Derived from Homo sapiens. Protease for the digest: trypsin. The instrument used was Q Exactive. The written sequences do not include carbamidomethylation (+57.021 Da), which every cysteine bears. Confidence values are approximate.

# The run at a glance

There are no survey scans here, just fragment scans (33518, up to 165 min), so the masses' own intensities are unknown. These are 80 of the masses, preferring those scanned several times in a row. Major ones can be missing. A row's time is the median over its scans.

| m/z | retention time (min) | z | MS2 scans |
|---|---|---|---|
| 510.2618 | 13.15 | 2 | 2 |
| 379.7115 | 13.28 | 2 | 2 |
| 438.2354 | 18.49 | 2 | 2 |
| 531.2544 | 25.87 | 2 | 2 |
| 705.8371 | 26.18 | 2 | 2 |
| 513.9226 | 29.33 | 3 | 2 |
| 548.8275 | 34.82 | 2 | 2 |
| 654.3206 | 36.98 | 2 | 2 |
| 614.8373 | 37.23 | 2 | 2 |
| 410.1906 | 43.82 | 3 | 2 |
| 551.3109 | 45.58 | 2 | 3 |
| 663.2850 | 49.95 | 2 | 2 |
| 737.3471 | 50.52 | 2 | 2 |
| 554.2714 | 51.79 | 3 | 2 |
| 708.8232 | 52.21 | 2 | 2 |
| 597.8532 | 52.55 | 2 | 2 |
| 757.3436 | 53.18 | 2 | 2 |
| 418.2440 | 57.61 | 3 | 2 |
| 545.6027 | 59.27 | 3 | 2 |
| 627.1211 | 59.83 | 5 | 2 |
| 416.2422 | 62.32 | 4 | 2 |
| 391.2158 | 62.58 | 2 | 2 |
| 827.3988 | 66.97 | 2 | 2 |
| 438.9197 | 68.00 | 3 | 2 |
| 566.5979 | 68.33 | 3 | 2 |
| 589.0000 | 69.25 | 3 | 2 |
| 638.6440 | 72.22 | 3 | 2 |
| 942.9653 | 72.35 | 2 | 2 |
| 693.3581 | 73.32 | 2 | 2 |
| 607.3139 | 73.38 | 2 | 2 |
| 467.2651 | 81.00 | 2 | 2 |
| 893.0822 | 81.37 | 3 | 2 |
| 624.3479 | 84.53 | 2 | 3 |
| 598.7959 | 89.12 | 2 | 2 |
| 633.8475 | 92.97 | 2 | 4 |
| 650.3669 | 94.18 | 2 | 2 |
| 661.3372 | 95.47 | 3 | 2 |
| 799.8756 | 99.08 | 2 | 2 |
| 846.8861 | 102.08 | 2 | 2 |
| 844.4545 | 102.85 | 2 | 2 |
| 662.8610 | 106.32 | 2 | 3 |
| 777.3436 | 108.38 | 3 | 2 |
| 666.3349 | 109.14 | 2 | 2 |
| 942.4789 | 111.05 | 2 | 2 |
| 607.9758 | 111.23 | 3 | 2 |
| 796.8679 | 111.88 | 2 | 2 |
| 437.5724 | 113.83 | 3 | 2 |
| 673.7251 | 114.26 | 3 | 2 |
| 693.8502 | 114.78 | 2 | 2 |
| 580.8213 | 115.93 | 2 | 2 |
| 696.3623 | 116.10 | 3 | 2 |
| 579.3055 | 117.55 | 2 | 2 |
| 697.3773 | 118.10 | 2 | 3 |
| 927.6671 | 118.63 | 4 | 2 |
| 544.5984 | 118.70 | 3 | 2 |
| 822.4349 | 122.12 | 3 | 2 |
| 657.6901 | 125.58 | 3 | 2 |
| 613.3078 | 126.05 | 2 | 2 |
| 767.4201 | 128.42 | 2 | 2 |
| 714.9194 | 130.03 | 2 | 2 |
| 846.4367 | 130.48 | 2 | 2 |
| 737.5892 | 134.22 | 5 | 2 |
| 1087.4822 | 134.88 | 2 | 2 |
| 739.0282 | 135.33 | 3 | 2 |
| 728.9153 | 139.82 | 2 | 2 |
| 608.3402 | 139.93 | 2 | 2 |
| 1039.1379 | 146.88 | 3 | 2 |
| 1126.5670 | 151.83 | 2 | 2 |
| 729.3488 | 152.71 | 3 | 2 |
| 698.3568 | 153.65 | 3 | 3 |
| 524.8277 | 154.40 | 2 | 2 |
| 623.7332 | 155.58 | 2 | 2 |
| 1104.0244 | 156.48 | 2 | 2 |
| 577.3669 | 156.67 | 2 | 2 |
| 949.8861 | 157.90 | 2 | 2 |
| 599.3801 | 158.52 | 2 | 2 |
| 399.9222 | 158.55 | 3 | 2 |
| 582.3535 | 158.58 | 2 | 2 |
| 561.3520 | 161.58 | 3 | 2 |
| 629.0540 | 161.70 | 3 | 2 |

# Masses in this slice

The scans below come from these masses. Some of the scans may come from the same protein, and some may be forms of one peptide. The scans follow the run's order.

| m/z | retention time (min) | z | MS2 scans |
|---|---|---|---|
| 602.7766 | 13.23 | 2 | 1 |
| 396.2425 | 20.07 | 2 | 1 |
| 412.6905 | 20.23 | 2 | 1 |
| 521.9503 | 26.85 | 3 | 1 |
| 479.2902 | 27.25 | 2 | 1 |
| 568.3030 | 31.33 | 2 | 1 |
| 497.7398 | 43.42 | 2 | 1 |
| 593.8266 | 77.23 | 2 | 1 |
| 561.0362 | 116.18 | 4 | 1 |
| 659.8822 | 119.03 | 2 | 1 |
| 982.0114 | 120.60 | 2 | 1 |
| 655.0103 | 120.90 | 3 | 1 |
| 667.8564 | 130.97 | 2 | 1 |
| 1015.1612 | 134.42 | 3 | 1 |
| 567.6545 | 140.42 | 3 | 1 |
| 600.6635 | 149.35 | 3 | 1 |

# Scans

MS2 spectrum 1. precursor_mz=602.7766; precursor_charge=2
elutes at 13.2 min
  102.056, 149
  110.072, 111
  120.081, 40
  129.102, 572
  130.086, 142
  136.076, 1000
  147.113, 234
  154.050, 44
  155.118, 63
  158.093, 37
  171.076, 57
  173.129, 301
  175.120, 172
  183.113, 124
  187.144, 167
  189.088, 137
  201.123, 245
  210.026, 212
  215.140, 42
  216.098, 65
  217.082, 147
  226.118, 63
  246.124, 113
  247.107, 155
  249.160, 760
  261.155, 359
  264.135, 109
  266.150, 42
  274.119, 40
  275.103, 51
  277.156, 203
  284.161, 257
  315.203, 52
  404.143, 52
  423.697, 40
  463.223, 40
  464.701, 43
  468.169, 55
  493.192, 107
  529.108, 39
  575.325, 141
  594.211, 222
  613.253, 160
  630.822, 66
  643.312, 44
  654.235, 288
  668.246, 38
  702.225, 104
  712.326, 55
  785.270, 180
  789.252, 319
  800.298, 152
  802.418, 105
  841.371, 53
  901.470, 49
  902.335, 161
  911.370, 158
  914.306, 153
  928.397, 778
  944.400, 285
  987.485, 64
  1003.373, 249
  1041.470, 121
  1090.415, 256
Peptide matches:
  YLSEVASGDNK, carrying a sodium ion in place of a proton (+21.982 Da) at an undetermined site, 0.90
Protein: 14-3-3 protein beta/alpha (YWHAB, P31946)
Interpreted peaks:
136.076	immonium Y
928.397	y9
249.160	a2
129.102	y1-H2O
261.155	y2
173.129	internal LS-CO
944.400	b9
201.123	internal LS
147.113	y1
277.156	b2
613.253	y6
911.370	y9-NH3
102.056	immonium E
217.082	internal SE
130.086	y1-NH3
189.088	internal SE-CO
183.113	internal LS-H2O
1041.470	y10
216.098	internal ASG
712.326	y7
841.371	y8
464.701	y9++

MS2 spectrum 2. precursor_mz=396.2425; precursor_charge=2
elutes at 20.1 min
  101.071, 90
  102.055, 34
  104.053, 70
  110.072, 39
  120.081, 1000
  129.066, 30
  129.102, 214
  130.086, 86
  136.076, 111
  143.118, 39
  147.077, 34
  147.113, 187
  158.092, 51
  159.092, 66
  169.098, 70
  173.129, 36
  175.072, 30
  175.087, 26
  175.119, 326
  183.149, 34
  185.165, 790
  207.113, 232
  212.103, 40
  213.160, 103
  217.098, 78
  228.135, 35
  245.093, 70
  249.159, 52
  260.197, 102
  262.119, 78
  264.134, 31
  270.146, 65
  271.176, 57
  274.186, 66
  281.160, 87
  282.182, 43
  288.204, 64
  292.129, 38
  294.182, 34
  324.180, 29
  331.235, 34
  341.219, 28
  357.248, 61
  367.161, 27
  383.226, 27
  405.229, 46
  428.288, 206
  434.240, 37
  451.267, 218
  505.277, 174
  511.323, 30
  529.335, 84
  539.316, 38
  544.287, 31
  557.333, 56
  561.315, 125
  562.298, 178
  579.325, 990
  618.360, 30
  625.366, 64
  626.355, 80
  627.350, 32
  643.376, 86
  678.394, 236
Peptide matches:
  INKAAFK, 0.55
  none of these, 0.45
Interpreted peaks:
120.081	immonium F
678.394	y6
129.102	y1-H2O
147.113	y1
130.086	y1-NH3
271.176	internal KAA
228.135	b2
294.182	y2
627.350	b6-H2O

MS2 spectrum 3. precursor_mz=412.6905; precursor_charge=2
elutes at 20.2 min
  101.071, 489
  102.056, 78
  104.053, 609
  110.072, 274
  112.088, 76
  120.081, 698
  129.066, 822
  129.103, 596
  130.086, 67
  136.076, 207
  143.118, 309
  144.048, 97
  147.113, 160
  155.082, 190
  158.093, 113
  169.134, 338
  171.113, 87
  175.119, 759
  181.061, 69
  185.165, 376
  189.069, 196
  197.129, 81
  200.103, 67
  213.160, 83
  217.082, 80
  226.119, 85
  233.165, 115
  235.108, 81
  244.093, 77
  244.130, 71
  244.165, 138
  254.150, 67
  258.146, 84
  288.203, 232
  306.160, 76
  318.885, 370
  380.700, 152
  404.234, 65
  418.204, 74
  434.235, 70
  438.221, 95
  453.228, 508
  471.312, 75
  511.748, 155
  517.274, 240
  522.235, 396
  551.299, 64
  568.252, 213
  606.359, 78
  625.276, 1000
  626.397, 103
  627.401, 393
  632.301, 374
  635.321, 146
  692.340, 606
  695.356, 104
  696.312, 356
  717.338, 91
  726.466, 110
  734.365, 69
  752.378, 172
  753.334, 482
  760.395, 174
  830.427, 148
Peptide matches:
  AGAGDFMR, 0.99
Protein: Peptidyl-prolyl cis-trans isomerase FKBP10 (FKBP10, Q96AY3)
Interpreted peaks:
625.276	y5
129.066	b2
175.119	y1
120.081	immonium F
104.053	immonium M
453.228	y3
101.071	a2
753.334	y7
696.312	y6
568.252	y4
158.093	y1-NH3
244.093	internal AGD
112.088	immonium R-NH3
306.160	y2
200.103	b3
Likely interfering peptide: VLFDKDVNER, 3+, precursor 412.22. Ions: b2 213.160, y3 418.204, y4 517.274, y5 632.301, y6 760.395

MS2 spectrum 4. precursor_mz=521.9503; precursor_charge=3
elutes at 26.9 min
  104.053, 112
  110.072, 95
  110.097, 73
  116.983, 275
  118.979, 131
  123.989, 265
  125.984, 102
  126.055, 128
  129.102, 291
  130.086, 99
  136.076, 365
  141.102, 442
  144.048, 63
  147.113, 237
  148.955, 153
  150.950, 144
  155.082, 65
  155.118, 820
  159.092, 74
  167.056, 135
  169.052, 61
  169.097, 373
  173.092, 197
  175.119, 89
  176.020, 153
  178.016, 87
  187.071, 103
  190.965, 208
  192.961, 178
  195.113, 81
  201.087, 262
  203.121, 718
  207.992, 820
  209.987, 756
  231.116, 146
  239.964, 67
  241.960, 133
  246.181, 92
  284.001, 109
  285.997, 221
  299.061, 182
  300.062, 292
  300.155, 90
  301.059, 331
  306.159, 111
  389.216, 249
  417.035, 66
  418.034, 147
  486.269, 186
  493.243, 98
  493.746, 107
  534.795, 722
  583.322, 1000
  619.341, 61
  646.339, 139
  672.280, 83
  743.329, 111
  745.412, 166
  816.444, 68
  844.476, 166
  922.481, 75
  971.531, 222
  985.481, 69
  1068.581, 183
Peptide matches:
  VMPAPPPKENAWVK, 0.90
Protein: Eukaryotic translation initiation factor 4B (EIF4B, P23588)
Interpreted peaks:
583.322	y10++
534.795	y9++
203.121	a2
129.102	y1-H2O
147.113	y1
971.531	y8
486.269	y8++
1068.581	y9
231.116	b2
104.053	immonium M
130.086	y1-NH3
246.181	y2
159.092	immonium W

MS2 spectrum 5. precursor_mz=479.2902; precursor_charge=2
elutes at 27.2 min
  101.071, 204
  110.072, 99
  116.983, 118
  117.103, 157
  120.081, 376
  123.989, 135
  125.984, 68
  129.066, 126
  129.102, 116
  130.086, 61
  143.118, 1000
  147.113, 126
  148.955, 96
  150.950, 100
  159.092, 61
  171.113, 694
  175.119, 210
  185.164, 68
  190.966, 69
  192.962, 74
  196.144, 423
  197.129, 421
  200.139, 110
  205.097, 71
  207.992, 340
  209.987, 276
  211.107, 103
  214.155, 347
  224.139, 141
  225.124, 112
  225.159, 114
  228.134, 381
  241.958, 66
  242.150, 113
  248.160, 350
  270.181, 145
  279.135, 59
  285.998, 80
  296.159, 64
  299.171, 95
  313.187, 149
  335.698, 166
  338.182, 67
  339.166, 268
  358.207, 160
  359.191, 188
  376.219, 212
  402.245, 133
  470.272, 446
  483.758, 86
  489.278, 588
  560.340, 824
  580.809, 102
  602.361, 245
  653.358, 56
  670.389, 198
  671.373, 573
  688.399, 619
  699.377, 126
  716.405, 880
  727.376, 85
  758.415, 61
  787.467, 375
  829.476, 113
Peptide matches:
  GLVQALQTK, 0.99
Protein: Fatty acid synthase (FASN, P49327)
Interpreted peaks:
143.118	a2
560.340	y5
171.113	b2
688.399	y6
671.373	y6-NH3
787.467	y7
248.160	y2
376.219	y3
101.071	immonium Q
670.389	y6-H2O
359.191	y3-NH3
335.698	y6-H2O++
358.207	y3-H2O
313.187	internal QAL
270.181	b3
147.113	y1
129.102	y1-H2O
299.171	internal VQA
130.086	y1-NH3

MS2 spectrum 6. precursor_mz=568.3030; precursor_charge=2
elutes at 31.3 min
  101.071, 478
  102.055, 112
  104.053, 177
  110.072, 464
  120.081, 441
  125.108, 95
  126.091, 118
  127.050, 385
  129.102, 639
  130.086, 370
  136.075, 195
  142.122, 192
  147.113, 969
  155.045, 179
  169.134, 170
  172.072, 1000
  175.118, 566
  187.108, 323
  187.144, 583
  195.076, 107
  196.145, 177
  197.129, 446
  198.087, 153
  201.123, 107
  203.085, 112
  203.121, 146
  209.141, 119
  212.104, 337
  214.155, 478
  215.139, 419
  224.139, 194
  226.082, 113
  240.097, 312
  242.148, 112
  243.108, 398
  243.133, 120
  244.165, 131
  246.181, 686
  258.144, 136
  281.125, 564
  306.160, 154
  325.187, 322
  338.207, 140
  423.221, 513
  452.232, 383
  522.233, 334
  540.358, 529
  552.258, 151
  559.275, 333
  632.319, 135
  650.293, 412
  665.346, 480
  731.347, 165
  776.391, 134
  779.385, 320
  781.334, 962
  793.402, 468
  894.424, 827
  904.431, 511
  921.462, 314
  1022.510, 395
Peptide matches:
  LTQQLEFEK, 0.99
Protein: CTTNBP2 N-terminal-like protein (CTTNBP2NL, Q9P2B4)
Interpreted peaks:
147.113	y1
129.102	y1-H2O
187.144	a2
423.221	y3
904.431	y7-NH3
665.346	y5
101.071	immonium Q
793.402	y6
197.129	b2-H2O
120.081	immonium F
215.139	b2
1022.510	y8
452.232	y7-H2O++
130.086	y1-NH3
325.187	b3-H2O
921.462	y7
552.258	y4
258.144	y2-H2O
102.055	immonium E

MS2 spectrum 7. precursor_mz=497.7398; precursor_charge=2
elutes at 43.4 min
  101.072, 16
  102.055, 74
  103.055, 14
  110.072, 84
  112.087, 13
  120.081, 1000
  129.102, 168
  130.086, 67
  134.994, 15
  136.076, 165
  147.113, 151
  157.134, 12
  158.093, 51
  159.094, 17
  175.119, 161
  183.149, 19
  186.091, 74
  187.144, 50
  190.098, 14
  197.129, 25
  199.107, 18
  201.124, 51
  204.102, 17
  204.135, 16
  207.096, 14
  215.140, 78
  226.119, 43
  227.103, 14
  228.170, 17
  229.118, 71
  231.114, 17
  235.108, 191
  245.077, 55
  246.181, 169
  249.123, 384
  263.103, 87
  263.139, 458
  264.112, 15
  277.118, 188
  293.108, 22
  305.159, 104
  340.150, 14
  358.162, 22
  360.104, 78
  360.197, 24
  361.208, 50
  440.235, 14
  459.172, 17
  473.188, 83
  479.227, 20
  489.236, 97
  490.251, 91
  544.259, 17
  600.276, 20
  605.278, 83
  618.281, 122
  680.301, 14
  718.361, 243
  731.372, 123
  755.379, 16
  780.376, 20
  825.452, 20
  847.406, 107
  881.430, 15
Peptide matches:
  FELDEDVK, 0.99
Protein: Ubiquitin carboxyl-terminal hydrolase 5 (USP5, P45974)
Interpreted peaks:
120.081	immonium F
249.123	a2
718.361	y6
277.118	b2
246.181	y2
129.102	y1-H2O
147.113	y1
847.406	y7
490.251	y4
605.278	y5
473.188	internal LDED
360.104	internal DED
102.055	immonium E
229.118	internal LD
130.086	y1-NH3
245.077	internal DE
201.124	internal LD-CO
361.208	y3
358.162	internal ELD
228.170	y2-H2O
459.172	internal DEDV
340.150	internal ELD-H2O

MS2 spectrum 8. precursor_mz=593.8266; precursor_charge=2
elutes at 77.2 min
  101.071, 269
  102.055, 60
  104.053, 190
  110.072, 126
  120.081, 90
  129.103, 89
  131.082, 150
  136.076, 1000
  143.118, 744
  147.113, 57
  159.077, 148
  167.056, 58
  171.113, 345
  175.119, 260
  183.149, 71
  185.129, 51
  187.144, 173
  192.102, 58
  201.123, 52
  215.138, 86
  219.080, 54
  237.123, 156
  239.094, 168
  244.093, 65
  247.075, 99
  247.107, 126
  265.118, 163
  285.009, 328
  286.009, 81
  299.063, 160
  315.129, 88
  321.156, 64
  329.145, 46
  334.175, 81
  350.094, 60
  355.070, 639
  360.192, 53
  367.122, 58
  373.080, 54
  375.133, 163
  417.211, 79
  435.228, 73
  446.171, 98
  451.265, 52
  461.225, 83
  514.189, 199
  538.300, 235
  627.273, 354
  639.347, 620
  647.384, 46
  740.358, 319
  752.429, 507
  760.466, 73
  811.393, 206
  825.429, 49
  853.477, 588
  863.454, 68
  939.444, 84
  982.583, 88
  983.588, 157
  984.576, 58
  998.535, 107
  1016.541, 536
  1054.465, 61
Peptide matches:
  AVYTLTSLYR, 0.99
Protein: Diablo IAP-binding mitochondrial protein (DIABLO, Q9NR28)
Interpreted peaks:
136.076	immonium Y
143.118	a2
639.347	y5
853.477	y7
1016.541	y8
752.429	y6
171.113	b2
175.119	y1
538.300	y4
187.144	internal TL-CO
265.118	internal YT
237.123	internal YT-CO
247.107	internal YT-H2O
998.535	y8-H2O
215.138	internal TL
334.175	b3
417.211	b4-H2O
435.228	b4
321.156	y2-NH3
451.265	y3
201.123	internal SL

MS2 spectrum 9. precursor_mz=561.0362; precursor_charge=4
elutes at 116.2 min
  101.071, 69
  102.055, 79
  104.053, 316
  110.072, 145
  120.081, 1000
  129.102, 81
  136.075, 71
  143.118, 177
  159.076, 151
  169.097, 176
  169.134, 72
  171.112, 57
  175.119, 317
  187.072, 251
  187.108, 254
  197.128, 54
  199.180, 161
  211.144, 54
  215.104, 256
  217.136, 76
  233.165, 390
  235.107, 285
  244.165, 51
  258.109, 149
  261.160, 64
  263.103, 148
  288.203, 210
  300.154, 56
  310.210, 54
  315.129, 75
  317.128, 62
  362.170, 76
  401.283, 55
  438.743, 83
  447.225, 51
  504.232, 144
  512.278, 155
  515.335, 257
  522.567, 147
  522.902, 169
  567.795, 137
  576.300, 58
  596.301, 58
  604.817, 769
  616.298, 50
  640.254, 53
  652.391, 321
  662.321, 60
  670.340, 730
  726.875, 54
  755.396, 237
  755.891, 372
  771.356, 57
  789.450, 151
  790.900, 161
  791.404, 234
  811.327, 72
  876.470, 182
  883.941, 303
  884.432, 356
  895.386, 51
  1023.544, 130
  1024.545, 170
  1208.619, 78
Peptide matches:
  VDFLGEAGIMGQFSHHNIIR, 0.99
Protein: Ephrin type-A receptor 2 (EPHA2, P29317)
Interpreted peaks:
120.081	immonium F
604.817	y10++
670.340	y11++
233.165	internal FL-CO
755.891	y13++ isotope
652.391	y5
175.119	y1
104.053	immonium M
883.941	y16++
235.107	internal FS
515.335	y4
215.104	b2
187.108	a2
187.072	internal GE
755.396	y13++
791.404	y14++ isotope
288.203	y2
876.470	y7
143.118	internal LG-CO
790.900	y14++
512.278	y8++
159.076	internal GE-CO
789.450	y6
258.109	internal GEA
263.103	internal DF
110.072	immonium H
567.795	y9-NH3++
1023.544	y8
438.743	y7++
102.055	immonium E
1208.619	y10
362.170	b3
315.129	internal GEAG
101.071	immonium Q
261.160	internal FL
317.128	internal MGQ
596.301	y10-NH3++
576.300	y9++
171.112	internal LG
771.356	b8-H2O
300.154	internal LGE
401.283	y3
726.875	y12++
447.225	y11+++

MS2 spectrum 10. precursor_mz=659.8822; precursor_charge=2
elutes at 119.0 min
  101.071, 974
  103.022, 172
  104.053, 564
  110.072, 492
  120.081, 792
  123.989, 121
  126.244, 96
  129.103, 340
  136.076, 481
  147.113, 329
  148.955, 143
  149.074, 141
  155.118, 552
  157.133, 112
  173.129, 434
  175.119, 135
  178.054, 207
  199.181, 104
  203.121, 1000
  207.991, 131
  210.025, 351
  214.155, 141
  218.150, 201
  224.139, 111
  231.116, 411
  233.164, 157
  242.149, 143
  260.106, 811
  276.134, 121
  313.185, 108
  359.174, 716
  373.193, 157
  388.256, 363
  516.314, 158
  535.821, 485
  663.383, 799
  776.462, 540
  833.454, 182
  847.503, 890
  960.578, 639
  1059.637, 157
Peptide matches:
  VMQLALFQGIAK, 0.99
Protein: Peptidylprolyl isomerase domain and WD repeat-containing protein 1 (PPWD1, Q96BP3)
Interpreted peaks:
203.121	a2
101.071	immonium Q
847.503	y8
260.106	internal MQ
663.383	y6
120.081	immonium F
359.174	b3
104.053	immonium M
776.462	y7
231.116	b2
388.256	y4
129.103	y1-H2O
147.113	y1
218.150	y2
516.314	y5
373.193	internal MQL
242.149	internal QL
214.155	internal QL-CO
276.134	internal FQ
313.185	internal QLA

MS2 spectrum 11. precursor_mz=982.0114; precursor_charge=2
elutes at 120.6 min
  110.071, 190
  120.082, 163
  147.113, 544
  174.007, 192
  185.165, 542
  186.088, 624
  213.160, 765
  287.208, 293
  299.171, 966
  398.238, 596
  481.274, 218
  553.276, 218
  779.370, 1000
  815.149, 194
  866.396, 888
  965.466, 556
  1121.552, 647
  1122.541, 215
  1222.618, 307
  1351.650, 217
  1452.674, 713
Peptide matches:
  VLGQLTETGVVSPEQFMK, 0.99
Protein: Glucosamine 6-phosphate N-acetyltransferase (GNPNAT1, Q96EK6)
Interpreted peaks:
779.370	y6
299.171	internal LGQ
866.396	y7
213.160	b2
1452.674	y13
1121.552	y10
186.088	internal GQ
398.238	b4
965.466	y8
147.113	y1
185.165	a2
1222.618	y11
553.276	y4
1351.650	y12
120.082	immonium F

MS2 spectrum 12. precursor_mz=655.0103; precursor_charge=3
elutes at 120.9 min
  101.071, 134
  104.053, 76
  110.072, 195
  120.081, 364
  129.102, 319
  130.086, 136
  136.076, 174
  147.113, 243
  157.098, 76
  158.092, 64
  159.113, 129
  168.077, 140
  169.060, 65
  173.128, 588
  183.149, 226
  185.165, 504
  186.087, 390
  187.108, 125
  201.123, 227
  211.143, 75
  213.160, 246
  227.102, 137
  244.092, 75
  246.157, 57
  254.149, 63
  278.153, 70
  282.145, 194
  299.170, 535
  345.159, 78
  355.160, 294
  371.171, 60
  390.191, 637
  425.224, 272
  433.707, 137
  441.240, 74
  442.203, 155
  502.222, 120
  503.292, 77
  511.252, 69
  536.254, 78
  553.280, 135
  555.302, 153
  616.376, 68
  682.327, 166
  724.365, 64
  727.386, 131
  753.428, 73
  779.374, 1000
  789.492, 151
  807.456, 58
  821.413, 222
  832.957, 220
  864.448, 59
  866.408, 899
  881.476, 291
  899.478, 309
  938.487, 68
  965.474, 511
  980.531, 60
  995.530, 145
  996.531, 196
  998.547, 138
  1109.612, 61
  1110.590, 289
Same neutral mass as scan 11, at another charge and at about the same time. Shared peaks include that scan's b2, y1, y4, y6, y7 and y8.
Peptide matches:
  VLGQLTETGVVSPEQFMK, 0.99
Protein: Glucosamine 6-phosphate N-acetyltransferase (GNPNAT1, Q96EK6)
Interpreted peaks:
779.374	y6
866.408	y7
390.191	y6++
965.474	y8
185.165	a2
120.081	immonium F
129.102	y1-H2O
899.478	b9
355.160	internal PEQ
881.476	b9-H2O
425.224	y3
213.160	b2
147.113	y1
682.327	y5
998.547	b10
433.707	y7++
227.102	internal PE
130.086	y1-NH3
553.280	y4
101.071	immonium Q
159.113	internal VS-CO
187.108	internal VS
536.254	y4-NH3
157.098	internal GV
104.053	immonium M
278.153	y2
980.531	b10-H2O
Likely interfering peptide: QGIPLCALINQHLSGLAR, 3+, precursor 654.36. Ions: b2 186.087, y2 246.157, b3 299.170, y5 503.292, y6 616.376, y9 995.530

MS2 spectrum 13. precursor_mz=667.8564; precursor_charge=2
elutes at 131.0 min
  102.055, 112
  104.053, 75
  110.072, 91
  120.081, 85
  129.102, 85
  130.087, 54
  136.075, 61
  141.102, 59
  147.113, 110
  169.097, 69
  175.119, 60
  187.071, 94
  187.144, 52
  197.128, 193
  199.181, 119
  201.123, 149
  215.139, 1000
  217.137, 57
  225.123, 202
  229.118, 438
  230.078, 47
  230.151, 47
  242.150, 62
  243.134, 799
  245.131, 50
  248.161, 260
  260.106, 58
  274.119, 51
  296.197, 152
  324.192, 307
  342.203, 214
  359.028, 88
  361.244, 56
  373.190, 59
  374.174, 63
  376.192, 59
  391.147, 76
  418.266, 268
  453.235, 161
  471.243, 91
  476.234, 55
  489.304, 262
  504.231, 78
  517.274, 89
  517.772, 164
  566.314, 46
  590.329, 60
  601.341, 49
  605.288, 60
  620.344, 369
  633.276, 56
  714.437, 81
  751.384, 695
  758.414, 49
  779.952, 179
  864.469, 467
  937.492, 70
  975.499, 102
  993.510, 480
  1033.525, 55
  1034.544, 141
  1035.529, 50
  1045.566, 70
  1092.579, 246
Peptide matches:
  EIVELM[+15.9949]RDVSK, 0.90
Protein: Caspase-3 (CASP3, P42574)
Interpreted peaks:
215.139	a2
243.134	b2
751.384	y6
993.510	y8
864.469	y7
229.118	internal VE
324.192	b3-H2O
1092.579	y9
342.203	b3
225.123	b2-H2O
453.235	b4-H2O
201.123	internal VE-CO
102.055	a1
147.113	y1
975.499	y8-H2O
471.243	b4
129.102	y1-H2O
104.053	immonium M
376.192	y6++
130.087	y1-NH3
566.314	b5-H2O

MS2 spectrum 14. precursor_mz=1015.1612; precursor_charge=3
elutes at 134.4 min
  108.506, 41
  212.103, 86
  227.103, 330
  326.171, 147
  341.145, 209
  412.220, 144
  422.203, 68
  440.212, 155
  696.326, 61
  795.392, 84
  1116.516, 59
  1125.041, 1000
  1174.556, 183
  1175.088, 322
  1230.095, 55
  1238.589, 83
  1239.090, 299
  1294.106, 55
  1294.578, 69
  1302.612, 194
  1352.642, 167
Peptide matches:
  GGPEVQQVPAGERPLWFICSGMGTQWR, 0.60
  none of these, 0.40
Protein: Fatty acid synthase (FASN, P49327), if the peptide is right
Interpreted peaks:
1125.041	y19++
227.103	internal PE
341.145	b4
1302.612	y22++
1174.556	y20++
440.212	b5
212.103	b3
795.392	b8
1238.589	y21++
422.203	b5-H2O
696.326	b7
1116.516	y19-NH3++
1230.095	y21-NH3++
1294.106	y22-NH3++

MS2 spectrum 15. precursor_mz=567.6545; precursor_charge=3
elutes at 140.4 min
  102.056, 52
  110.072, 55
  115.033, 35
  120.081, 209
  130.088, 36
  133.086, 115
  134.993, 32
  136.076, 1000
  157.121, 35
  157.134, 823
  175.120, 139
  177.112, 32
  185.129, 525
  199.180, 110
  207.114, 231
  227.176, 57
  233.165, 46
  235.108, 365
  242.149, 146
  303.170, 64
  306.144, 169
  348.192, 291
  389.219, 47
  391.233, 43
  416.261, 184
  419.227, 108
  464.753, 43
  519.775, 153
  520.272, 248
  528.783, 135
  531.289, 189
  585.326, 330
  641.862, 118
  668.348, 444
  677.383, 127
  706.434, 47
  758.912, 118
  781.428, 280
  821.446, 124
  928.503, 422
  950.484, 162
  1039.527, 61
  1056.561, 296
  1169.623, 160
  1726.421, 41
Peptide matches:
  LAYAIIQFLHDQLR, 0.99
Protein: Small glutamine-rich tetratricopeptide repeat-containing protein alpha (SGTA, O43765)
Interpreted peaks:
136.076	immonium Y
157.134	a2
185.129	b2
668.348	y5
928.503	y7
235.108	internal AY
585.326	y9++
1056.561	y8
348.192	b3
781.428	y6
520.272	y8-NH3++
207.114	internal AY-CO
120.081	immonium F
531.289	y4
416.261	y3
306.144	internal AYA
519.775	y8-H2O++
242.149	internal IQ
175.120	y1
528.783	y8++
677.383	y11++
641.862	y10++
758.912	y12++
199.180	internal II-CO
419.227	b4
1039.527	y8-NH3
227.176	internal II
110.072	immonium H
389.219	internal IQF
464.753	y7++
391.233	a4

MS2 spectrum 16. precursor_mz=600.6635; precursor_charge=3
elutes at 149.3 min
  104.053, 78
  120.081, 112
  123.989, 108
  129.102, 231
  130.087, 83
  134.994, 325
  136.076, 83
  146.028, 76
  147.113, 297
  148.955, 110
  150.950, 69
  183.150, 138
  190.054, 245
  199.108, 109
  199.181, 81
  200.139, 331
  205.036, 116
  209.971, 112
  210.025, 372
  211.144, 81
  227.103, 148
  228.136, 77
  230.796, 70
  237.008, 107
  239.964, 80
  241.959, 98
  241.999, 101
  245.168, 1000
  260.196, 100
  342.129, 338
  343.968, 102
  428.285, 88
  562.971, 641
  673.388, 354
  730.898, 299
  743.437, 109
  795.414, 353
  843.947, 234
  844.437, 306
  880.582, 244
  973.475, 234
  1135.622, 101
Peptide matches:
  LPEDPLLSGLLDSPALK + a sodium ion in place of a proton (+21.982 Da) (site open), 0.90
Protein: Fatty acid synthase (FASN, P49327)
Interpreted peaks:
562.971	y16+++
673.388	y13++
795.414	y15++
342.129	internal PED
730.898	y14++
147.113	y1
843.947	y16++
129.102	y1-H2O
183.150	a2
1135.622	y11
260.196	y2
428.285	y4
130.087	y1-NH3
211.144	b2

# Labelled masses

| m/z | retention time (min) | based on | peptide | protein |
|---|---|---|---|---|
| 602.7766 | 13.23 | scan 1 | YLSEVASGDNK + a sodium ion in place of a proton (+21.982 Da) (site open) | YWHAB |
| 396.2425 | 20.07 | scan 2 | INKAAFK (uncertain) | - |
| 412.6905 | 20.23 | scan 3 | AGAGDFMR | FKBP10 |
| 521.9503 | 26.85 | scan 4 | VMPAPPPKENAWVK | EIF4B |
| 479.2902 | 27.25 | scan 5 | GLVQALQTK | FASN |
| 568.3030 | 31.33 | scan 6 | LTQQLEFEK | CTTNBP2NL |
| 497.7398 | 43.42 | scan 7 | FELDEDVK | USP5 |
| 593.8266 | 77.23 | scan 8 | AVYTLTSLYR | DIABLO |
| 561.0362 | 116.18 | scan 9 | VDFLGEAGIMGQFSHHNIIR | EPHA2 |
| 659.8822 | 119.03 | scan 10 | VMQLALFQGIAK | PPWD1 |
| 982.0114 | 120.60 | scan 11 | VLGQLTETGVVSPEQFMK | GNPNAT1 |
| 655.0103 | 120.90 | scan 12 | VLGQLTETGVVSPEQFMK | GNPNAT1 |
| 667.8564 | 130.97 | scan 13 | EIVELM[+15.9949]RDVSK | CASP3 |
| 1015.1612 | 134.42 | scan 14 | GGPEVQQVPAGERPLWFICSGMGTQWR (uncertain) | FASN, if the peptide is right |
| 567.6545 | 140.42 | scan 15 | LAYAIIQFLHDQLR | SGTA |
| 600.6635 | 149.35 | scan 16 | LPEDPLLSGLLDSPALK and a sodium ion in place of a proton (+21.982 Da), position not fixed by the fragments | FASN |

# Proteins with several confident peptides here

- Scans 5 and 16: 2 peptides of Fatty acid synthase (FASN, P49327). These scans cover residues 1143-1151 and 1209-1225 of its 2511 residues. Scan 14 may belong here too.